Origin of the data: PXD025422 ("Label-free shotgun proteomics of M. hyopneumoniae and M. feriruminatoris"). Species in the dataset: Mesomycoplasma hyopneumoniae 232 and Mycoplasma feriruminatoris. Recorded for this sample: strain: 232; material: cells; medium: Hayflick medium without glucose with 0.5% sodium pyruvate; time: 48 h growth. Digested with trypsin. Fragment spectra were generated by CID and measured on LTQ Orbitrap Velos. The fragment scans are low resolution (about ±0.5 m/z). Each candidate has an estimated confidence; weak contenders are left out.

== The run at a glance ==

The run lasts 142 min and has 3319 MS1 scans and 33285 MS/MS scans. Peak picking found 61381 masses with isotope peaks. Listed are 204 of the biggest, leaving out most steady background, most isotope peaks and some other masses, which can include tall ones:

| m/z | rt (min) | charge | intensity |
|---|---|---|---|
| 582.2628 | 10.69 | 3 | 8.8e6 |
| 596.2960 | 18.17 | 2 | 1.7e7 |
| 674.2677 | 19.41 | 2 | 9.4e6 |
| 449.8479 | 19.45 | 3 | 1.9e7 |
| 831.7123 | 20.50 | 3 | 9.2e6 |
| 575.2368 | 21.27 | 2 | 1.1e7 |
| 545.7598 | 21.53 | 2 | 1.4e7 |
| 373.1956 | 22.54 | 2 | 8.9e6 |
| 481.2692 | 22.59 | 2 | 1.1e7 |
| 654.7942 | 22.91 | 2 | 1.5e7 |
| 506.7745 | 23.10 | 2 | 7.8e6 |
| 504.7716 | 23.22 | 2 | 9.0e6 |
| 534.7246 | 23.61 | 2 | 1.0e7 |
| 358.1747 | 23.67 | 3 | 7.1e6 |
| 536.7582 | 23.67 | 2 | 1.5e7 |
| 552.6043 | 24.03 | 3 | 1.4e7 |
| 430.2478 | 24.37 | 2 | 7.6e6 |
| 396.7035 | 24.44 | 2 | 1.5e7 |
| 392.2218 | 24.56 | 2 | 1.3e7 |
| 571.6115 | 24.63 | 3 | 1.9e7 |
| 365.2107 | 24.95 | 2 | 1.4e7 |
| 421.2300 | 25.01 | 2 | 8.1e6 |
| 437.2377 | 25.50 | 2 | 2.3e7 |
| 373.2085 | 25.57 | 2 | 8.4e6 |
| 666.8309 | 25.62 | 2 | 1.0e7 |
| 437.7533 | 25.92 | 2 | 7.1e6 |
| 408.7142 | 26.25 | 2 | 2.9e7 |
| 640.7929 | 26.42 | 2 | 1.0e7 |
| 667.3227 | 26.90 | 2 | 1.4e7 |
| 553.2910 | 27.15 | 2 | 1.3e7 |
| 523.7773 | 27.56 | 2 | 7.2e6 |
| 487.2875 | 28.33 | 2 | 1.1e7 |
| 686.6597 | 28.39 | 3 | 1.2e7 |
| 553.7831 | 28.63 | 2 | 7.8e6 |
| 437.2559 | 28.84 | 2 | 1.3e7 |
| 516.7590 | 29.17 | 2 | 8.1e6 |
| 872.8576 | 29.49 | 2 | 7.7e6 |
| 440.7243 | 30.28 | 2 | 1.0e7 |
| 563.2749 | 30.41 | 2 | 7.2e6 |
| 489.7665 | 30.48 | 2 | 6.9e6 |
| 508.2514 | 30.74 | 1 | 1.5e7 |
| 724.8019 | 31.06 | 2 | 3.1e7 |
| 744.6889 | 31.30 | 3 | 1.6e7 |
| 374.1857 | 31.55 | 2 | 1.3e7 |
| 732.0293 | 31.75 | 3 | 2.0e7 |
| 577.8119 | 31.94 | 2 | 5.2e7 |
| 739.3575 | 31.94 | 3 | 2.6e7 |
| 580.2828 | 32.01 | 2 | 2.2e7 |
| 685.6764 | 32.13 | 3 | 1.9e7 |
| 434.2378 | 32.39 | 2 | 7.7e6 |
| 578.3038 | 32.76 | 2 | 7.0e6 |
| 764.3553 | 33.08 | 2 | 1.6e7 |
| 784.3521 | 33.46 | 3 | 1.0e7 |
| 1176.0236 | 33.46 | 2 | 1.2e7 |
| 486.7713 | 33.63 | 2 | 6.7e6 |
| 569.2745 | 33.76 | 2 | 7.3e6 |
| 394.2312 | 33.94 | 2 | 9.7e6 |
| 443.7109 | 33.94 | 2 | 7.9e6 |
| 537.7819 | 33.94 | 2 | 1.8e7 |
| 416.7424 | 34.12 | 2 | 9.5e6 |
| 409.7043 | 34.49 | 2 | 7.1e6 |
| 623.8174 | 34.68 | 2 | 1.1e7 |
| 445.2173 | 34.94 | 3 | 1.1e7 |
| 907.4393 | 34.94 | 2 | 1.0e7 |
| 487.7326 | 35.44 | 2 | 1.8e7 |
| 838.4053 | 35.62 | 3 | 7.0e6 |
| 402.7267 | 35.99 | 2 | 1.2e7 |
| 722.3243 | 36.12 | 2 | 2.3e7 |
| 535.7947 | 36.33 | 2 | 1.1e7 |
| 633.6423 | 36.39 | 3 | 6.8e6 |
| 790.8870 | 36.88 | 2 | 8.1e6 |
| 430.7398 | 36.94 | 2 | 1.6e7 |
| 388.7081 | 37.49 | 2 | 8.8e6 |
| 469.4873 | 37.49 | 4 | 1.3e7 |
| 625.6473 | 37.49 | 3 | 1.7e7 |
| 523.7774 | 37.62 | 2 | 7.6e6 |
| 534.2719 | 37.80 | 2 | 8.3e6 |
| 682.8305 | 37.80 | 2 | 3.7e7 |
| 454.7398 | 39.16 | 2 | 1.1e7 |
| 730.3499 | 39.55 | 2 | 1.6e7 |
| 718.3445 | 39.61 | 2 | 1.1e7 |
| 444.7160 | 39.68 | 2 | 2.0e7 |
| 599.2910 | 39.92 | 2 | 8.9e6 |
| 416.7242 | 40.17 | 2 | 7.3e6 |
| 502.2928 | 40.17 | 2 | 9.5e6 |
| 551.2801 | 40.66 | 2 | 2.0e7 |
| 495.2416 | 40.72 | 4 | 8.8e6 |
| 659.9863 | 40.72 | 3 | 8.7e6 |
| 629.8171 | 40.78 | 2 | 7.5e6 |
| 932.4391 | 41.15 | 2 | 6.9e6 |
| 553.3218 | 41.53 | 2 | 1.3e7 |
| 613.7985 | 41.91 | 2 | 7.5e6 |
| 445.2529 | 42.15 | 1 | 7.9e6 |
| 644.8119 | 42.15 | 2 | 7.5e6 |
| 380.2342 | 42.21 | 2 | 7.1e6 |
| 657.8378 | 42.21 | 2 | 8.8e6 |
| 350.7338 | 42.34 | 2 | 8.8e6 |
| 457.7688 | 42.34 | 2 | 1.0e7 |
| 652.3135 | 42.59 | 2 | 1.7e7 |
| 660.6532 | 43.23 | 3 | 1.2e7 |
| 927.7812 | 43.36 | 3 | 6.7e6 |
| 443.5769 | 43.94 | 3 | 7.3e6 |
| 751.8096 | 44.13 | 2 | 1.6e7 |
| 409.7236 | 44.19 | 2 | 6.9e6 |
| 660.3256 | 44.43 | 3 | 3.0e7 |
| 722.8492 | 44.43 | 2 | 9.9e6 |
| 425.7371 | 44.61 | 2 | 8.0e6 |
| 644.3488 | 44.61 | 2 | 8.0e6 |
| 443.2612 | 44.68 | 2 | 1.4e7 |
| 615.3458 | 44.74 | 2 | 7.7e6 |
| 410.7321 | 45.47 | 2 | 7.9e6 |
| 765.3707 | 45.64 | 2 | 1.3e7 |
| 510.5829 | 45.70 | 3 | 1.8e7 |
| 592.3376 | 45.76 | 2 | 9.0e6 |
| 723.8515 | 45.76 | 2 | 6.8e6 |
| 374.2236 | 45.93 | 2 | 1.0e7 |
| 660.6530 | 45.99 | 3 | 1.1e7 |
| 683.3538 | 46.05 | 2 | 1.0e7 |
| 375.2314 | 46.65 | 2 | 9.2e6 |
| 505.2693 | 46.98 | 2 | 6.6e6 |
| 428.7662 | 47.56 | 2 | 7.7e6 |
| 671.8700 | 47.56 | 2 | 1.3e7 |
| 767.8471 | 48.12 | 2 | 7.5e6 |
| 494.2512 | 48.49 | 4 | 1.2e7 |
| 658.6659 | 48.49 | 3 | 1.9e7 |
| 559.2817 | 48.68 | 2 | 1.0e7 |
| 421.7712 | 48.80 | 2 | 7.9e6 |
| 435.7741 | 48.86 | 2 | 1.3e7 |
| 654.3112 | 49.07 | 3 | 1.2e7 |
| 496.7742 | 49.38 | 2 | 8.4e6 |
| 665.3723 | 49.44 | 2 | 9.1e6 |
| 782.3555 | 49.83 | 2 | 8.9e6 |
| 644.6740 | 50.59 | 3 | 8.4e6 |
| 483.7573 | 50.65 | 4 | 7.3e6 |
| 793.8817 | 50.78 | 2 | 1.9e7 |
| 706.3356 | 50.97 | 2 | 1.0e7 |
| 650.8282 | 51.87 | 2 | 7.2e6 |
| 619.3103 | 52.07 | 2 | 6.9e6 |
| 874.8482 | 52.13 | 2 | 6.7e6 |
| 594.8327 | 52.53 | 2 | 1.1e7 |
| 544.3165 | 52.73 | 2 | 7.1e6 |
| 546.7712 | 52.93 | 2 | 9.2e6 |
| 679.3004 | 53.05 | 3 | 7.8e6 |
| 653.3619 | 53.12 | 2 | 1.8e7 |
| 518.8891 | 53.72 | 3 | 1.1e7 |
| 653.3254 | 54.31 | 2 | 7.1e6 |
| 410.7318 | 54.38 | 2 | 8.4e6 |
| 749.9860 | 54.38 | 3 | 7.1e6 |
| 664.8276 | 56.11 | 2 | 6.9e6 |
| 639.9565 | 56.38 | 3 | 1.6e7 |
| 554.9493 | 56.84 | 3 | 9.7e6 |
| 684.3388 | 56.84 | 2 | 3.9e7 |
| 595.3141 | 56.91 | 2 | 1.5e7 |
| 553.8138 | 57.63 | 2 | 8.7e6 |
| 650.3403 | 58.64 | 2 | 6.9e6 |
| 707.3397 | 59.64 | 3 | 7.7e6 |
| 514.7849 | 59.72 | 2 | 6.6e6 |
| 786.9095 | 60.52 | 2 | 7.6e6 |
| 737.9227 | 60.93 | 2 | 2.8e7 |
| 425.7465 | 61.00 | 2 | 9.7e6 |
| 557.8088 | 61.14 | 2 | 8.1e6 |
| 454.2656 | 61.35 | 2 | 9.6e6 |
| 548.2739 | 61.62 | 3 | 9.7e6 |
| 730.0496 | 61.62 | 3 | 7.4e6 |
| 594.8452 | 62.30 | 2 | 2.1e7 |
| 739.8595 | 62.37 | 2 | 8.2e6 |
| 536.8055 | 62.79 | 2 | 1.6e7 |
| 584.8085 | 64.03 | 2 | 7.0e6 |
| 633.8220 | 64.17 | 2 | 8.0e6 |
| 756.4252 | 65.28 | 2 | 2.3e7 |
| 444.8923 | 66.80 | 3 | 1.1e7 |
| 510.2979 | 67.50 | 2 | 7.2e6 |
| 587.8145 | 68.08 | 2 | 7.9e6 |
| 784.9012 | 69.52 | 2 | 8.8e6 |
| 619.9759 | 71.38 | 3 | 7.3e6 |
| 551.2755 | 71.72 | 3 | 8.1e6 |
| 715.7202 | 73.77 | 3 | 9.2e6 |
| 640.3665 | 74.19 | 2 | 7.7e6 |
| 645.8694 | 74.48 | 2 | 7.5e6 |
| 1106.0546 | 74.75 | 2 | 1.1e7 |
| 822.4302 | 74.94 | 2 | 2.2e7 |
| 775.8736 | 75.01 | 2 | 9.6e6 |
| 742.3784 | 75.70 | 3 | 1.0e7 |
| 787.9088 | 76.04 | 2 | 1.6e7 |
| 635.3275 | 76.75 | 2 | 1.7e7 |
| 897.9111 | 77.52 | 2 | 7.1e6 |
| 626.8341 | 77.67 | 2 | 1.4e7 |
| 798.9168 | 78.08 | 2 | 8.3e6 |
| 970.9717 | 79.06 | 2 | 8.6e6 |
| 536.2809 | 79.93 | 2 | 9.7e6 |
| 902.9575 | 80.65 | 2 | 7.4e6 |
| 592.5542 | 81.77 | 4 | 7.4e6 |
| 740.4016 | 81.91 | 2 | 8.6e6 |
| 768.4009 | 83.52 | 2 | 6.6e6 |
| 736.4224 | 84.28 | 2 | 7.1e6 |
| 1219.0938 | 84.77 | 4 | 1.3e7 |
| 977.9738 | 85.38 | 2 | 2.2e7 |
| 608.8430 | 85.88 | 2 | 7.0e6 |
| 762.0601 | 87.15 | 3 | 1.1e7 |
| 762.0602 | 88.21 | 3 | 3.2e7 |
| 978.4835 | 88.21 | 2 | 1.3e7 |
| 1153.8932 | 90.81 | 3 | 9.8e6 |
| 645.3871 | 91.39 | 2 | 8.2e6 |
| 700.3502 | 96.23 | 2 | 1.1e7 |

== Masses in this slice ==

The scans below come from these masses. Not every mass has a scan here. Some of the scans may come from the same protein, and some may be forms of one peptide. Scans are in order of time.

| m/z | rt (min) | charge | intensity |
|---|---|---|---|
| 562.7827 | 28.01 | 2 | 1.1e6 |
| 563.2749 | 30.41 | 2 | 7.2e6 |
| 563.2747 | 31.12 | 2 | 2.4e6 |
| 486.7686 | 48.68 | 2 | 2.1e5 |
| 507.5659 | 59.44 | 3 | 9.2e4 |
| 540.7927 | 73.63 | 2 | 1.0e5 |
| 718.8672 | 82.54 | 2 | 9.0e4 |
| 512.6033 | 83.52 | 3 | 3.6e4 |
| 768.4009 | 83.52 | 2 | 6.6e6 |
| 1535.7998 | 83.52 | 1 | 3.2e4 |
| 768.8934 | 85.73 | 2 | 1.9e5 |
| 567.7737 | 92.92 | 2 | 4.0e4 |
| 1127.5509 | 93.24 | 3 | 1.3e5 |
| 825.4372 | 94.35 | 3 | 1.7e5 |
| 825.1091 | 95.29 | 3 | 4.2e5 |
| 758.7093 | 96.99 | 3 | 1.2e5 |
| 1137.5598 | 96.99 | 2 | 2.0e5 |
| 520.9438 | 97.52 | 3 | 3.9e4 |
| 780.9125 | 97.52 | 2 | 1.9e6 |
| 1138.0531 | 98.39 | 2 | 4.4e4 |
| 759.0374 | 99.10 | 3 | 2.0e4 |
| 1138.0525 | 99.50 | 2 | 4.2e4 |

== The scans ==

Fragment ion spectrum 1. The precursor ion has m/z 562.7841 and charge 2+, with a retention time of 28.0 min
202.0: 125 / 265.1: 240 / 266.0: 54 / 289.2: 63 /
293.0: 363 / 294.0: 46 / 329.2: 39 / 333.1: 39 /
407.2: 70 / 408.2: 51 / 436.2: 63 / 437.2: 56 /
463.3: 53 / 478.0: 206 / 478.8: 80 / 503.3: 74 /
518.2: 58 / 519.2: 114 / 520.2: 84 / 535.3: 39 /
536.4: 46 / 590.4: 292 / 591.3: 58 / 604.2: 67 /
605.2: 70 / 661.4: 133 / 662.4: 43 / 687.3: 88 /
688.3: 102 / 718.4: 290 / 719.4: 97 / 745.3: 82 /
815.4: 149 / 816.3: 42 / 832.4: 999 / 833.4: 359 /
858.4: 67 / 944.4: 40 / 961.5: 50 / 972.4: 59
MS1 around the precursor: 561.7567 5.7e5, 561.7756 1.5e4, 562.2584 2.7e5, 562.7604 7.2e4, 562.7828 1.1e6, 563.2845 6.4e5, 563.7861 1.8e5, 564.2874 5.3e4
Match: YENGASTIAAK 99%
Ion assignments: 832.4 -> y_9, 293.0 -> b_2, 833.4 -> y_9 iso1, 590.4 -> y_6, 718.4 -> y_8, 265.1 -> a_2, 815.4 -> y_9-NH3, 661.4 -> y_7, 719.4 -> y_8 iso1, 503.3 -> y_5, 407.2 -> b_3, 605.2 -> b_6-NH3, 604.2 -> b_6-H2O, 289.2 -> y_3, 436.2 -> a_4, 518.2 -> b_5-NH3, 591.3 -> y_6 iso1, 662.4 -> y_7 iso1, 816.3 -> y_9-NH3 iso1, 944.4 -> y_10-NH3, 535.3 -> b_5

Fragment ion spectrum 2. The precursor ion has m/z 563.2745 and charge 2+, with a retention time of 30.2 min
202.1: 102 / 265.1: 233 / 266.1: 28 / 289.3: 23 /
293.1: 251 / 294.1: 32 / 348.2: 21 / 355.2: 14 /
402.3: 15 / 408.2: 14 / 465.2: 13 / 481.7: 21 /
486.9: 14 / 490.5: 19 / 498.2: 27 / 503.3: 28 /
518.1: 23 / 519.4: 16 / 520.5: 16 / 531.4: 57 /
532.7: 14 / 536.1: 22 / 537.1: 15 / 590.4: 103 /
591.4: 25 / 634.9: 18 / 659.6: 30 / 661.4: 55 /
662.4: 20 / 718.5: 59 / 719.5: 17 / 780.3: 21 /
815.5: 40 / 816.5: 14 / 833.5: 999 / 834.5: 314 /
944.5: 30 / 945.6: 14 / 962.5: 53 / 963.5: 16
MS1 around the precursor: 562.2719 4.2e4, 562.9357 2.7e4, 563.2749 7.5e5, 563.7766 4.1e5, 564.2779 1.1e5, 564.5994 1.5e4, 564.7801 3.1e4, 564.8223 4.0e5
Compared with scan 1, this peptide measures about 0.98 Da heavier. Recurring here: scan 1's b_2, y_3, y_5, y_6, y_7 and y_8.
Match: YEN(+0.98)GASTIAAK 99%
Ion assignments: 833.5 -> y_9, 834.5 -> y_9 iso1, 293.1 -> b_2, 265.1 -> a_2, 590.4 -> y_6, 718.5 -> y_8, 661.4 -> y_7, 815.5 -> y_9-H2O, 944.5 -> y_10-H2O, 503.3 -> y_5, 591.4 -> y_6 iso1, 518.1 -> b_5-H2O, 289.3 -> y_3, 536.1 -> b_5, 662.4 -> y_7 iso1, 719.5 -> y_8 iso1, 402.3 -> y_4, 465.2 -> b_4

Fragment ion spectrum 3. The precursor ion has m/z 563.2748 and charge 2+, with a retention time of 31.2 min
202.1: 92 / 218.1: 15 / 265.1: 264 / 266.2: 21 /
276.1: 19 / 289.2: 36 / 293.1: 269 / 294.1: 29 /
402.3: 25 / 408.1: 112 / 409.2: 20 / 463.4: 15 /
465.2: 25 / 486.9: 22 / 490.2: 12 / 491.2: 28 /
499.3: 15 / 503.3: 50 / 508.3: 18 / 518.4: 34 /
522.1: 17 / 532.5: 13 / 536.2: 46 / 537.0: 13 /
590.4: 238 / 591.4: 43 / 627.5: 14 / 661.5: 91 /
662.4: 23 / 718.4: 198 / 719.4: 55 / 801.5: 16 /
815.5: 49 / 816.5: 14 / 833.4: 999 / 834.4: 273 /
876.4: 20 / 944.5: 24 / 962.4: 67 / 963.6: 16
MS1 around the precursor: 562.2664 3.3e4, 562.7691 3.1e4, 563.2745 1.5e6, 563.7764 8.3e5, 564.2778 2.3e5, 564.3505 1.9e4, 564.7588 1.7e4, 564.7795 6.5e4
Same precursor as scan 2. The peaks in common include scan 2's b_5, y_3, y_4, y_5, y_6, y_7, y_8 and y_9.
Match: YEN(+0.98)GASTIAAK 99%
Ion assignments: 833.4 -> y_9, 834.4 -> y_9 iso1, 293.1 -> b_2, 265.1 -> a_2, 590.4 -> y_6, 718.4 -> y_8, 408.1 -> b_3, 661.5 -> y_7, 719.4 -> y_8 iso1, 503.3 -> y_5, 815.5 -> y_9-H2O, 536.2 -> b_5, 591.4 -> y_6 iso1, 289.2 -> y_3, 402.3 -> y_4, 465.2 -> b_4, 944.5 -> y_10-H2O, 662.4 -> y_7 iso1, 409.2 -> b_3 iso1, 816.5 -> y_9-H2O iso1, 537.0 -> b_5 iso1

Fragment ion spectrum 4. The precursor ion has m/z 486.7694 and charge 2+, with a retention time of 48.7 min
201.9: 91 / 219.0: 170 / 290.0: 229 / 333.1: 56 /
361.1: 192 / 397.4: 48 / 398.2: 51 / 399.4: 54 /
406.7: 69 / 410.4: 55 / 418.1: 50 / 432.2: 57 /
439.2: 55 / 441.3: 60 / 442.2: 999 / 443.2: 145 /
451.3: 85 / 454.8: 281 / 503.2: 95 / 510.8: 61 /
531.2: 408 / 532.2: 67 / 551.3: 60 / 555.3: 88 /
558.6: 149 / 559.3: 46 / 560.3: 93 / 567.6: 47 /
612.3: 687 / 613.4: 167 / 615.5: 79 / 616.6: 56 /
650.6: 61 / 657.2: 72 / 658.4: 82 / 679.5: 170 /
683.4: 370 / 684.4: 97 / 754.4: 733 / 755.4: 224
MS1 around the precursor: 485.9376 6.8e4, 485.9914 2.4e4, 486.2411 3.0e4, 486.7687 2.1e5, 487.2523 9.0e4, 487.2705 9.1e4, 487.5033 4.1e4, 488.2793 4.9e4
Match: AM(+15.99)AAGIPGIR 99%
Ion assignments: 442.2 -> y_4, 754.4 -> y_8, 612.3 -> y_6, 531.2 -> b_6, 683.4 -> y_7, 290.0 -> b_3, 755.4 -> y_8 iso1, 361.1 -> b_4, 219.0 -> b_2, 613.4 -> y_6 iso1, 443.2 -> y_4 iso1, 684.4 -> y_7 iso1, 503.2 -> a_6, 555.3 -> y_5, 451.3 -> y_9 2+, 532.2 -> b_6 iso1, 333.1 -> a_4, 418.1 -> b_5

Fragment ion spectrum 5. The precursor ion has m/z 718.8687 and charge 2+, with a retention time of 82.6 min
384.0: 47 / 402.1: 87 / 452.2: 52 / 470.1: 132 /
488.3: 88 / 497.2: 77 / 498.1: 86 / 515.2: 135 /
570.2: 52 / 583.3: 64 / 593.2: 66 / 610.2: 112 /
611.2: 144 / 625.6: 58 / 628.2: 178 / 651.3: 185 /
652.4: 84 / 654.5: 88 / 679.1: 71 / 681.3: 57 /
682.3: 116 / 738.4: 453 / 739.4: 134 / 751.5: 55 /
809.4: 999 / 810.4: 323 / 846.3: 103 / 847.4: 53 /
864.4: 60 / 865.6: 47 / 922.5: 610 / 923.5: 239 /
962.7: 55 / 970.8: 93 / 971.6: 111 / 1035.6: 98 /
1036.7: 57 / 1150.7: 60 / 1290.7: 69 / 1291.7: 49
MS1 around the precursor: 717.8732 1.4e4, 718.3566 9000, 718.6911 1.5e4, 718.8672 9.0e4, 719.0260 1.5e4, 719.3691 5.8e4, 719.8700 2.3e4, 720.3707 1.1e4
Match: DGNDLLASYEVIK 99%
Ion assignments: 809.4 -> y_7, 922.5 -> y_8, 738.4 -> y_6, 810.4 -> y_7 iso1, 923.5 -> y_8 iso1, 651.3 -> y_5, 628.2 -> b_6, 611.2 -> b_6-NH3, 515.2 -> b_5, 739.4 -> y_6 iso1, 682.3 -> b_7-NH3, 610.2 -> b_6-H2O, 1035.6 -> y_9, 488.3 -> y_4, 402.1 -> b_4, 498.1 -> b_5-NH3, 652.4 -> y_5 iso1, 497.2 -> b_5-H2O, 1290.7 -> b_12, 1150.7 -> y_10, 681.3 -> b_7-H2O, 1036.7 -> y_9 iso1, 1291.7 -> b_12 iso1, 384.0 -> b_4-H2O

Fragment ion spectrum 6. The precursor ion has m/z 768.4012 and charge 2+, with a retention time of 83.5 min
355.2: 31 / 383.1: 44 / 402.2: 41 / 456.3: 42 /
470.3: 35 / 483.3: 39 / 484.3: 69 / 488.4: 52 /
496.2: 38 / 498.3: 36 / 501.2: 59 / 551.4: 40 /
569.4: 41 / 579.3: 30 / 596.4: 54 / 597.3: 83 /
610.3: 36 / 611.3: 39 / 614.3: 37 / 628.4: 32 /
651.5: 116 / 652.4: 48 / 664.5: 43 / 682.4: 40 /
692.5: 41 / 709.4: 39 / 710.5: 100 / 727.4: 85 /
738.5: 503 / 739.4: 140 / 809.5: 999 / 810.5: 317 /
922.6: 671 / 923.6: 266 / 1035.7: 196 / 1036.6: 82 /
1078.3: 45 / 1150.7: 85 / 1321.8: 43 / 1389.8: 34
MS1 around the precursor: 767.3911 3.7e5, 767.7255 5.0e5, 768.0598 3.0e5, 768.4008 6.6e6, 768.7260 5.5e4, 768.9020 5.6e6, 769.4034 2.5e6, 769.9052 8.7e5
Against scan 5, the neutral mass is about 99.07 Da heavier. Shared peaks include that scan's y_4, y_5, y_6, y_7, y_8, y_9 and y_10. Shifted by that mass: that scan's b_4 to 501.2 (b_5 here), b_5 to 614.3 (b_6 here), b_6 to 727.4 (b_7 here), b_12 to 1389.8 (b_13 here).
Match: VDGNDLLASYEVIK 99%
Ion assignments: 809.5 -> y_7, 922.6 -> y_8, 738.5 -> y_6, 810.5 -> y_7 iso1, 923.6 -> y_8 iso1, 1035.7 -> y_9, 739.4 -> y_6 iso1, 651.5 -> y_5, 727.4 -> b_7, 1150.7 -> y_10, 597.3 -> b_6-NH3, 1036.6 -> y_9 iso1, 484.3 -> b_5-NH3, 501.2 -> b_5, 596.4 -> b_6-H2O, 488.4 -> y_4, 652.4 -> y_5 iso1, 1321.8 -> y_12, 709.4 -> b_7-H2O, 483.3 -> b_5-H2O, 614.3 -> b_6, 470.3 -> y_4-H2O, 1389.8 -> b_13

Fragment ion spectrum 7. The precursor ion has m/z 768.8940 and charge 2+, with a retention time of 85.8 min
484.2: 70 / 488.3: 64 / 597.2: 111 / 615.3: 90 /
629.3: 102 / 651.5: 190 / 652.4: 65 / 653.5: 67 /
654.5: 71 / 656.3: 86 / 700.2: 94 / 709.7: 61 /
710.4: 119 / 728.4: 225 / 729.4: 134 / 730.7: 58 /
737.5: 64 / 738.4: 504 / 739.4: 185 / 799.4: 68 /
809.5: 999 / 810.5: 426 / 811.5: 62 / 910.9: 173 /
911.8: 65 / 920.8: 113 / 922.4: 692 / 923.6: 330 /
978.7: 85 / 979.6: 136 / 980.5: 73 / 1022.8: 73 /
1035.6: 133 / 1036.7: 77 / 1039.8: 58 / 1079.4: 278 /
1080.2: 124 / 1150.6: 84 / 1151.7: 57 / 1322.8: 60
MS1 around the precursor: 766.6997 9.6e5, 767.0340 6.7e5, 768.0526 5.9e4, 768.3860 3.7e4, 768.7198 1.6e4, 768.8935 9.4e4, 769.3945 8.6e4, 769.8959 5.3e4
Compared with scan 6, this peptide measures about 0.99 Da heavier. Recurring here: that scan's y_4, y_5, y_6, y_7, y_8, y_9 and y_10.
Match: VDGN(+0.98)DLLASYEVIK 95%
Ion assignments: 809.5 -> y_7, 922.4 -> y_8, 738.4 -> y_6, 810.5 -> y_7 iso1, 923.6 -> y_8 iso1, 728.4 -> b_7, 651.5 -> y_5, 739.4 -> y_6 iso1, 729.4 -> b_7 iso1, 1035.6 -> y_9, 710.4 -> b_7-H2O or y_13-H2O 2+, 597.2 -> b_6-H2O, 615.3 -> b_6, 1150.6 -> y_10, 1036.7 -> y_9 iso1, 484.2 -> b_5-H2O, 799.4 -> b_8, 652.4 -> y_5 iso1, 488.3 -> y_4, 1322.8 -> y_12, 1151.7 -> y_10 iso1

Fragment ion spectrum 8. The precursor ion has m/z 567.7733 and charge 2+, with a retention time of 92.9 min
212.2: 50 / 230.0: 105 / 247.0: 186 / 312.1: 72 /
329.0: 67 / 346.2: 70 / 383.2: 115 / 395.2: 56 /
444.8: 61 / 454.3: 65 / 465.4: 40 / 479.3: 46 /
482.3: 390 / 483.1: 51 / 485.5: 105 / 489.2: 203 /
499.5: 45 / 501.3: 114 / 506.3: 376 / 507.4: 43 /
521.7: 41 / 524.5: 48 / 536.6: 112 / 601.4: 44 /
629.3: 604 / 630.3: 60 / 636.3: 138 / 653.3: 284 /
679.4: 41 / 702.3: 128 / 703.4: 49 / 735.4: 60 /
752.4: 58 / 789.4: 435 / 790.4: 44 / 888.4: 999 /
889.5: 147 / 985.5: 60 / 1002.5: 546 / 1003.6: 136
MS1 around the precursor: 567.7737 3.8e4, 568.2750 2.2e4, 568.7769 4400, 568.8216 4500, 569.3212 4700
Match: WPVVFC(+57.02)VNN 99%
Ion assignments: 888.4 -> b_7, 629.3 -> b_5, 1002.5 -> b_8, 789.4 -> b_6, 482.3 -> b_4, 506.3 -> y_4, 653.3 -> y_5, 489.2 -> y_4-NH3, 247.0 -> y_2, 889.5 -> b_7 iso1, 636.3 -> y_5-NH3, 1003.6 -> b_8 iso1, 383.2 -> b_3, 230.0 -> y_2-NH3, 346.2 -> y_3, 454.3 -> a_4, 630.3 -> b_5 iso1, 735.4 -> y_6-NH3, 985.5 -> b_8-NH3, 752.4 -> y_6, 483.1 -> b_4 iso1, 790.4 -> b_6 iso1, 601.4 -> a_5, 507.4 -> y_4 iso1

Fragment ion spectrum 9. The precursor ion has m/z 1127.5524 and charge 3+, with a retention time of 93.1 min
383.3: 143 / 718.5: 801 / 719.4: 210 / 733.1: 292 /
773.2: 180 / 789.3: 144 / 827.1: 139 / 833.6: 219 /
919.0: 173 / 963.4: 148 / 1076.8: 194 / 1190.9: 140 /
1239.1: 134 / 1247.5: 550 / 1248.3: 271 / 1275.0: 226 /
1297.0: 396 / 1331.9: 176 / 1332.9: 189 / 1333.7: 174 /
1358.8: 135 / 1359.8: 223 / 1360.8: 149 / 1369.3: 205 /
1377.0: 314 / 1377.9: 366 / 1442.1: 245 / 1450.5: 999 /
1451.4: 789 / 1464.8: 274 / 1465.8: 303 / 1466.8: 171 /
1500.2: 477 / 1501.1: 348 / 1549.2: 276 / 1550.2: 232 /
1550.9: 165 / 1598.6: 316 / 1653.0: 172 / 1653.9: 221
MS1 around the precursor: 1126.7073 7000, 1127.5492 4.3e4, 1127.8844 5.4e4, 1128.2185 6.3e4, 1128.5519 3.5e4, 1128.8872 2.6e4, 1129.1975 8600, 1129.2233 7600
Match: WPVVFC(+57.02)VNNNQWAISTPNKYEN(+0.98)GASTIAAK 75% or none of these 25%
Ion assignments: 1450.5 -> y_26 2+, 718.5 -> y_8, 1247.5 -> y_23 2+, 1500.2 -> y_27 2+, 1297.0 -> y_24 2+, 1377.0 -> y_25 2+, 1465.8 -> y_14 iso1, 733.1 -> y_14 2+, 1549.2 -> y_28 2+, 1464.8 -> y_14, 1275.0 -> b_21 2+, 1653.9 -> y_16 iso1, 833.6 -> y_9, 719.4 -> y_8 iso1, 773.2 -> b_12 2+, 919.0 -> y_18 2+, 1653.0 -> y_16, 789.3 -> b_6, 383.3 -> b_3, 827.1 -> y_16 2+, 1358.8 -> b_11

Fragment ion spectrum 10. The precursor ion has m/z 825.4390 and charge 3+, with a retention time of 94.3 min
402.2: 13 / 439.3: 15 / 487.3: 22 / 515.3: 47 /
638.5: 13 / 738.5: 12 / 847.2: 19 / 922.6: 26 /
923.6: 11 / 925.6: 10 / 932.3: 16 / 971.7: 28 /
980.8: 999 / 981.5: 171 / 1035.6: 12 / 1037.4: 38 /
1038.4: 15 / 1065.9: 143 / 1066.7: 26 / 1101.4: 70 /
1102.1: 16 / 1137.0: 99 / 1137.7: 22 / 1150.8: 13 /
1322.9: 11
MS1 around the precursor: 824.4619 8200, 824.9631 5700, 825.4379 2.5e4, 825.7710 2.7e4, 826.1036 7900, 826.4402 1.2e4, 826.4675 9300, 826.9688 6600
Match: AMAAGIPGIRVDGN(+0.98)DLLASYEVIK 90%
Ion assignments: 980.8 -> y_18 2+, 1065.9 -> y_20 2+, 1137.0 -> y_22 2+, 1101.4 -> y_21 2+, 515.3 -> b_6, 971.7 -> y_18-H2O 2+, 922.6 -> y_8, 487.3 -> a_6, 402.2 -> b_5, 923.6 -> y_8 iso1

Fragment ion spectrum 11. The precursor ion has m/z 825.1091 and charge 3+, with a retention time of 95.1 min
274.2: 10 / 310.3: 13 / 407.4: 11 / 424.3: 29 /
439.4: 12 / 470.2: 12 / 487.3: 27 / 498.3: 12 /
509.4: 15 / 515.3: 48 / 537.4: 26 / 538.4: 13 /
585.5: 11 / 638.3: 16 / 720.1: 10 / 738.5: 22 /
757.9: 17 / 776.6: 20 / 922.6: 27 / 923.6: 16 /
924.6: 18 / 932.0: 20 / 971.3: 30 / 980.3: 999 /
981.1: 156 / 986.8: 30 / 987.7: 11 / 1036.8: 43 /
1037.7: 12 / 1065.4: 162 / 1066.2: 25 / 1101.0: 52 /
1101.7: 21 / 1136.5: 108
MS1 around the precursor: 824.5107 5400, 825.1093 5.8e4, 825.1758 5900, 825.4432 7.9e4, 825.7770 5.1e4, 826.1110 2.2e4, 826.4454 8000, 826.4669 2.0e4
Relative to scan 10, this peptide measures about 0.99 Da lighter. The peaks in common include that scan's b_6, y_8, y_18 2+, y_21 2+ and y_22 2+.
Match: AMAAGIPGIRVDGNDLLASYEVIK 90%
Ion assignments: 980.3 -> y_18 2+, 1065.4 -> y_20 2+, 1136.5 -> y_22 2+, 1101.0 -> y_21 2+, 515.3 -> b_6, 1036.8 -> y_19 2+, 971.3 -> y_18-H2O 2+, 922.6 -> y_8, 487.3 -> a_6, 738.5 -> y_6, 776.6 -> b_16 2+, 923.6 -> y_8 iso1

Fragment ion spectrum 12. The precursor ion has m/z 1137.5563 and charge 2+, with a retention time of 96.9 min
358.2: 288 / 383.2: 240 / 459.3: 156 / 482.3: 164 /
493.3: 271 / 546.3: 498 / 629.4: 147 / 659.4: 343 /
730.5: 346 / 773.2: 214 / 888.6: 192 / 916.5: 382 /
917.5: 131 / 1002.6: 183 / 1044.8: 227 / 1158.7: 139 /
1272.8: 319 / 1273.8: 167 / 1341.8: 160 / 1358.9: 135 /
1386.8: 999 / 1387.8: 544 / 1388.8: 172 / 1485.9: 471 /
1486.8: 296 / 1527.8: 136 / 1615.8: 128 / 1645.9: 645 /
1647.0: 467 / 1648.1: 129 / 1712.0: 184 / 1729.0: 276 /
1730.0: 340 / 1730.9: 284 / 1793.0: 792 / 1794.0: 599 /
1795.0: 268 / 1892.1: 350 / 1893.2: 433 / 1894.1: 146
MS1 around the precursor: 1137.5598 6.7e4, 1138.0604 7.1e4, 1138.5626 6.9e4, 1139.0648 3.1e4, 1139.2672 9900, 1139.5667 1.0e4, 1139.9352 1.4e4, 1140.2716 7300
Against scan 8, this peptide measures about 1139.57 Da heavier. Shared peaks include that scan's b_3, b_4, b_5, b_7 and b_8. Shifted by that mass: scan 8's y_2 to 1386.8 (y_12 here), y_3 to 1485.9 (y_13 here), y_4 to 1645.9 (y_14 here), y_5 to 1793.0 (y_15 here), y_6 to 1892.1 (y_16 here).
Match: WPVVFC(+57.02)VNNNQWAISTPNK 99%
Ion assignments: 1386.8 -> y_12, 1793.0 -> y_15, 1645.9 -> y_14, 1794.0 -> y_15 iso1, 1387.8 -> y_12 iso1, 546.3 -> y_5, 1485.9 -> y_13, 1647.0 -> y_14 iso1, 1893.2 -> y_16 iso1, 916.5 -> y_8, 1892.1 -> y_16, 730.5 -> y_7, 659.4 -> y_6, 1730.0 -> b_14 iso1, 1272.8 -> y_11, 1486.8 -> y_13 iso1, 358.2 -> y_3, 1729.0 -> b_14, 383.2 -> b_3, 1044.8 -> y_9 or y_18 2+, 888.6 -> b_7, 1712.0 -> b_14-NH3, 1002.6 -> b_8, 1273.8 -> y_11 iso1, 482.3 -> b_4, 1341.8 -> b_11-NH3, 459.3 -> y_4, 629.4 -> b_5, 1158.7 -> y_10, 1527.8 -> b_12-NH3, 1358.9 -> b_11, 917.5 -> y_8 iso1, 1615.8 -> b_13

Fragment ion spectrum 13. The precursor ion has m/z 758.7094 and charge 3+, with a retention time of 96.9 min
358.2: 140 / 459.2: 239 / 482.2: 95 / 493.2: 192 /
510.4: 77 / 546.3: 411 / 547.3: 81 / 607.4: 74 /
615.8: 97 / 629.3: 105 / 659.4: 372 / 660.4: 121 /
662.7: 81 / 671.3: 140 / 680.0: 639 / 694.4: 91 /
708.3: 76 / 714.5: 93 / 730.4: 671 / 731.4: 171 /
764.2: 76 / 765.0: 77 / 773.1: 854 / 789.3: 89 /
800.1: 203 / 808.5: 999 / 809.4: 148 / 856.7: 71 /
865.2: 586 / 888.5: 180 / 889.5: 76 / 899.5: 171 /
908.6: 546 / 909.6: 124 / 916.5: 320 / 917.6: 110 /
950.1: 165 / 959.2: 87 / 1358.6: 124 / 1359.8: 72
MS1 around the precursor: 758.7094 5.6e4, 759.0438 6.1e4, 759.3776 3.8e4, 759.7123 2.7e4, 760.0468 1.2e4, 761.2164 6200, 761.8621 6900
The same neutral mass as scan 12, in a different charge state and at about the same time. The peaks in common include that scan's b_7, b_11, y_3, y_4, y_5, y_6, y_7 and y_8.
Match: WPVVFC(+57.02)VNNNQWAISTPNK 99%
Ion assignments: 808.5 -> b_13 2+, 773.1 -> b_12 2+, 730.4 -> y_7, 680.0 -> b_11 2+, 865.2 -> b_14 2+, 908.6 -> b_15 2+, 546.3 -> y_5, 659.4 -> y_6, 916.5 -> y_8, 459.2 -> y_4, 888.5 -> b_7, 731.4 -> y_7 iso1, 899.5 -> b_15-H2O 2+ or y_8-NH3, 950.1 -> b_16-H2O 2+, 358.2 -> y_3, 1358.6 -> b_11, 660.4 -> y_6 iso1, 917.6 -> y_8 iso1, 629.3 -> b_5, 615.8 -> b_10 2+, 482.2 -> b_4, 789.3 -> b_6, 959.2 -> b_16 2+, 547.3 -> y_5 iso1, 889.5 -> b_7 iso1, 1359.8 -> b_11 iso1

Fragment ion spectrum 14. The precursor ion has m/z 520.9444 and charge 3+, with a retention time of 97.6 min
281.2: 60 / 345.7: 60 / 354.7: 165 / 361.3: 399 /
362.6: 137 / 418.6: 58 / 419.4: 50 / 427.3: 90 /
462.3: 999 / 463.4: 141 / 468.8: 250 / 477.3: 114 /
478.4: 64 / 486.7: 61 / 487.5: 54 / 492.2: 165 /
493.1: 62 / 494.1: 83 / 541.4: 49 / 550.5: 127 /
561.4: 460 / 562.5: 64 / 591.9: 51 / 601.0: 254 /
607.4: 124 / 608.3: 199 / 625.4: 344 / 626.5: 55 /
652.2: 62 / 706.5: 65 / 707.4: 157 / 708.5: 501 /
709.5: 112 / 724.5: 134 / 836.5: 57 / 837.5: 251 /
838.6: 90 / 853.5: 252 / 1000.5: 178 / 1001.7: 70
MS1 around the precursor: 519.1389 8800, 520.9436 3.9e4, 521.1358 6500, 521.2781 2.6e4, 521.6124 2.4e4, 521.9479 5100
Match: SGNGPVLVEFVTWR 99%
Ion assignments: 462.3 -> y_3, 708.5 -> y_5, 561.4 -> y_4, 361.3 -> y_2, 625.4 -> b_7, 601.0 -> b_12 2+, 853.5 -> b_9, 837.5 -> y_6, 468.8 -> y_7 2+, 608.3 -> b_7-NH3, 1000.5 -> b_10, 354.7 -> y_5 2+, 707.4 -> b_8-NH3, 463.4 -> y_3 iso1, 724.5 -> b_8, 550.5 -> b_11 2+, 607.4 -> b_7-H2O, 709.5 -> y_5 iso1, 838.6 -> y_6 iso1, 427.3 -> b_9 2+, 1001.7 -> b_10 iso1, 706.5 -> b_8-H2O, 562.5 -> y_4 iso1, 652.2 -> y_11 2+, 281.2 -> y_4 2+, 836.5 -> b_9-NH3, 626.5 -> b_7 iso1, 591.9 -> b_12-H2O 2+, 541.4 -> b_11-H2O 2+

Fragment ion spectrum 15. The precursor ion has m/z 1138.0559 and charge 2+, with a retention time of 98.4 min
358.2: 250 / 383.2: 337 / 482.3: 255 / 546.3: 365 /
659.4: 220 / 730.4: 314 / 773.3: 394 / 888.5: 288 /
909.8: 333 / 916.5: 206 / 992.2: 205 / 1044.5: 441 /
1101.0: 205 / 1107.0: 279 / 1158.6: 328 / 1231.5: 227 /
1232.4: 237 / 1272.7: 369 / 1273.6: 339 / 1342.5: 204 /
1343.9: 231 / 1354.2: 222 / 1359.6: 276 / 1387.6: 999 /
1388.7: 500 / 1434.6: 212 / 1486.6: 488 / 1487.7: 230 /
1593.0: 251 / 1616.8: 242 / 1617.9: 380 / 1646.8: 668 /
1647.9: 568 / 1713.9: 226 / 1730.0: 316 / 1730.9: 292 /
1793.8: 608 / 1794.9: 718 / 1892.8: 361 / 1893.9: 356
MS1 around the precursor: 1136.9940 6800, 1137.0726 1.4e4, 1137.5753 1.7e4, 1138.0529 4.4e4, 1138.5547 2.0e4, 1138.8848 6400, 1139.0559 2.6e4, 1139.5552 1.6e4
Compared with scan 13, the neutral mass is about 0.99 Da heavier. The peaks in common include scan 13's b_4, b_7, y_3, y_5, y_6, y_7 and y_8.
Match: WPVVFC(+57.02)VN(+0.98)NNQWAISTPNK 65% or WPVVFC(+57.02)VNN(+0.98)NQWAISTPNK 30%
The doubt is over which residue is modified.
Ion assignments, taking the likeliest candidate: 1387.6 -> y_12, 1794.9 -> y_15 iso1, 1646.8 -> y_14, 1793.8 -> y_15, 1647.9 -> y_14 iso1, 1388.7 -> y_12 iso1, 1486.6 -> y_13, 1044.5 -> y_9, 1272.7 -> y_11, 546.3 -> y_5, 1892.8 -> y_16, 1893.9 -> y_16 iso1, 1273.6 -> y_11 iso1, 383.2 -> b_3, 1158.6 -> y_10, 1730.0 -> b_14, 730.4 -> y_7, 1730.9 -> b_14 iso1, 888.5 -> b_7, 1359.6 -> b_11, 482.3 -> b_4, 358.2 -> y_3, 1616.8 -> b_13, 1487.7 -> y_13 iso1, 1231.5 -> b_10, 659.4 -> y_6, 916.5 -> y_8, 1342.5 -> b_11-NH3

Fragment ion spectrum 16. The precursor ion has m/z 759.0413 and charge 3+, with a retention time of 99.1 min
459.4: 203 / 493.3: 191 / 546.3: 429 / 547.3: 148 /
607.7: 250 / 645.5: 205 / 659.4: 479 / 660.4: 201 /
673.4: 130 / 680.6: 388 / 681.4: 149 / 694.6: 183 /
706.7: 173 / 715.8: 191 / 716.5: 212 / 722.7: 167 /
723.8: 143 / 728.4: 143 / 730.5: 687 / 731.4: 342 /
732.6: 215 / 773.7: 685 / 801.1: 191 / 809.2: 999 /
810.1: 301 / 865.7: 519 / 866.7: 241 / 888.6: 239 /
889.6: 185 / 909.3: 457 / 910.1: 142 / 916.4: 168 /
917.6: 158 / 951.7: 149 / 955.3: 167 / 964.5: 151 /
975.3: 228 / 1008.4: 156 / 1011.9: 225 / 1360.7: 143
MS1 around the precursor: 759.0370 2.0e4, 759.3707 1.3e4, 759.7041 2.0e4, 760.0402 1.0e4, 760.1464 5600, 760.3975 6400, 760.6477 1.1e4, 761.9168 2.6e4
Match: WPVVFC(+57.02)VNN(+0.98)NQWAISTPNK 30% or WPVVFC(+57.02)VNNN(+0.98)QWAISTPNK 25% or WPVVFC(+57.02)VN(+0.98)NNQWAISTPNK 20% or WPVVFC(+57.02)VNNNQ(+0.98)WAISTPNK 10%
The doubt is over which residue is modified.
Ion assignments, taking the likeliest candidate: 809.2 -> b_13 2+, 730.5 -> y_7, 773.7 -> b_12 2+, 865.7 -> b_14 2+, 659.4 -> y_6, 909.3 -> b_15 2+, 546.3 -> y_5, 680.6 -> b_11 2+, 731.4 -> y_7 iso1, 888.6 -> b_7 or y_15-H2O 2+, 459.4 -> y_4, 660.4 -> y_6 iso1, 694.6 -> y_12 2+, 916.4 -> y_8, 1008.4 -> b_17 2+, 547.3 -> y_5 iso1

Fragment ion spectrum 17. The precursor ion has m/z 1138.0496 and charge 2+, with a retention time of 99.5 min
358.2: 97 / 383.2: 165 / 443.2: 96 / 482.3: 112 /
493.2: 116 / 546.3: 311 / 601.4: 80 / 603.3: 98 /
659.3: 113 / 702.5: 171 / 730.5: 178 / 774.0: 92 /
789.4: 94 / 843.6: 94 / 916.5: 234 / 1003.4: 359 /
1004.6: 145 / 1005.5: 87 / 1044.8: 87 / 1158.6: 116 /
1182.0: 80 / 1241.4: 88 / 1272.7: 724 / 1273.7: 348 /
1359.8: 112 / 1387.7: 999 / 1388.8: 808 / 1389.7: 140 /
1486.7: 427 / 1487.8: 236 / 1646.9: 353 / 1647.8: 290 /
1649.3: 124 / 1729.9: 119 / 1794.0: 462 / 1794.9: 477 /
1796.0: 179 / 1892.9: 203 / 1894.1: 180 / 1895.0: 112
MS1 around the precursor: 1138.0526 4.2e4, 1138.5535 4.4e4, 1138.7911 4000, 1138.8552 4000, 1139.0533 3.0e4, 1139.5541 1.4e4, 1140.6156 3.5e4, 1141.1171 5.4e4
Relative to scan 13, this peptide measures about 0.98 Da heavier. Shared peaks include scan 13's b_4, b_6, y_3, y_5, y_6, y_7 and y_8.
Match: WPVVFC(+57.02)VN(+0.98)NNQWAISTPNK 85% or WPVVFC(+57.02)VNN(+0.98)NQWAISTPNK 10%
The doubt is over which residue is modified.
Ion assignments, taking the likeliest candidate: 1387.7 -> y_12, 1388.8 -> y_12 iso1, 1272.7 -> y_11, 1794.9 -> y_15 iso1, 1794.0 -> y_15, 1486.7 -> y_13, 1003.4 -> b_8, 1646.9 -> y_14, 1273.7 -> y_11 iso1, 546.3 -> y_5, 1647.8 -> y_14 iso1, 1487.8 -> y_13 iso1, 916.5 -> y_8, 1892.9 -> y_16, 1894.1 -> y_16 iso1, 730.5 -> y_7, 383.2 -> b_3, 1004.6 -> b_8 iso1, 1729.9 -> b_14, 1158.6 -> y_10, 659.3 -> y_6, 482.3 -> b_4, 1359.8 -> b_11, 358.2 -> y_3, 789.4 -> b_6, 601.4 -> a_5

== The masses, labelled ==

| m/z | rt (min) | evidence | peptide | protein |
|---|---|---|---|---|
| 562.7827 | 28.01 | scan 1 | YENGASTIAAK | pdhA |
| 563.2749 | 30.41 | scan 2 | YEN(+0.98)GASTIAAK | pdhA |
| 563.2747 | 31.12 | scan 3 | YEN(+0.98)GASTIAAK | pdhA |
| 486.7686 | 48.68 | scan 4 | AM(+15.99)AAGIPGIR | pdhA |
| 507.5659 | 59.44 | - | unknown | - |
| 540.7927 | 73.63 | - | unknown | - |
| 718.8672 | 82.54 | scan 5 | DGNDLLASYEVIK | pdhA |
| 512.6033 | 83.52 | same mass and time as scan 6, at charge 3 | VDGNDLLASYEVIK | pdhA |
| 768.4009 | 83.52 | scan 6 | VDGNDLLASYEVIK | pdhA |
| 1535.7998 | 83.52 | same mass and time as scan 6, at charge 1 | VDGNDLLASYEVIK | pdhA |
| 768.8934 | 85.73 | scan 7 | VDGN(+0.98)DLLASYEVIK | pdhA |
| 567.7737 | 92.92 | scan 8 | WPVVFC(+57.02)VNN | pdhA |
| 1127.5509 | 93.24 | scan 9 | WPVVFC(+57.02)VNNNQWAISTPNKYEN(+0.98)GASTIAAK (uncertain) | pdhA, if the peptide is right |
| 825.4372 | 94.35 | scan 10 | AMAAGIPGIRVDGN(+0.98)DLLASYEVIK | pdhA |
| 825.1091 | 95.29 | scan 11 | AMAAGIPGIRVDGNDLLASYEVIK | pdhA |
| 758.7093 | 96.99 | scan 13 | WPVVFC(+57.02)VNNNQWAISTPNK | pdhA |
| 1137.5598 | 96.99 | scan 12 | WPVVFC(+57.02)VNNNQWAISTPNK | pdhA |
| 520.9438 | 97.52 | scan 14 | SGNGPVLVEFVTWR | pdhA |
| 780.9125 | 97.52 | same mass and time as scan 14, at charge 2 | SGNGPVLVEFVTWR | pdhA |
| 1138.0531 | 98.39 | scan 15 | WPVVFC(+57.02)VN(+0.98)NNQWAISTPNK (site uncertain) | pdhA |
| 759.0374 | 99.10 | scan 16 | WPVVFC(+57.02)VNN(+0.98)NQWAISTPNK (site uncertain) | pdhA |
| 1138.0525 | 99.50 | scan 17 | WPVVFC(+57.02)VN(+0.98)NNQWAISTPNK (site uncertain) | pdhA |

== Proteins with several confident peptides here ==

- Scans 1, 2, 3, 4, 5, 6, 7, 8, 10, 11, 12, 13, 14, 15, 16 and 17: 8 peptides of Pyruvate dehydrogenase E1 component subunit alpha (pdhA, Q601D7, Mesomycoplasma hyopneumoniae). These scans cover residues 198-251 and 259-272 of its 374 residues. Scan 9 may belong here too.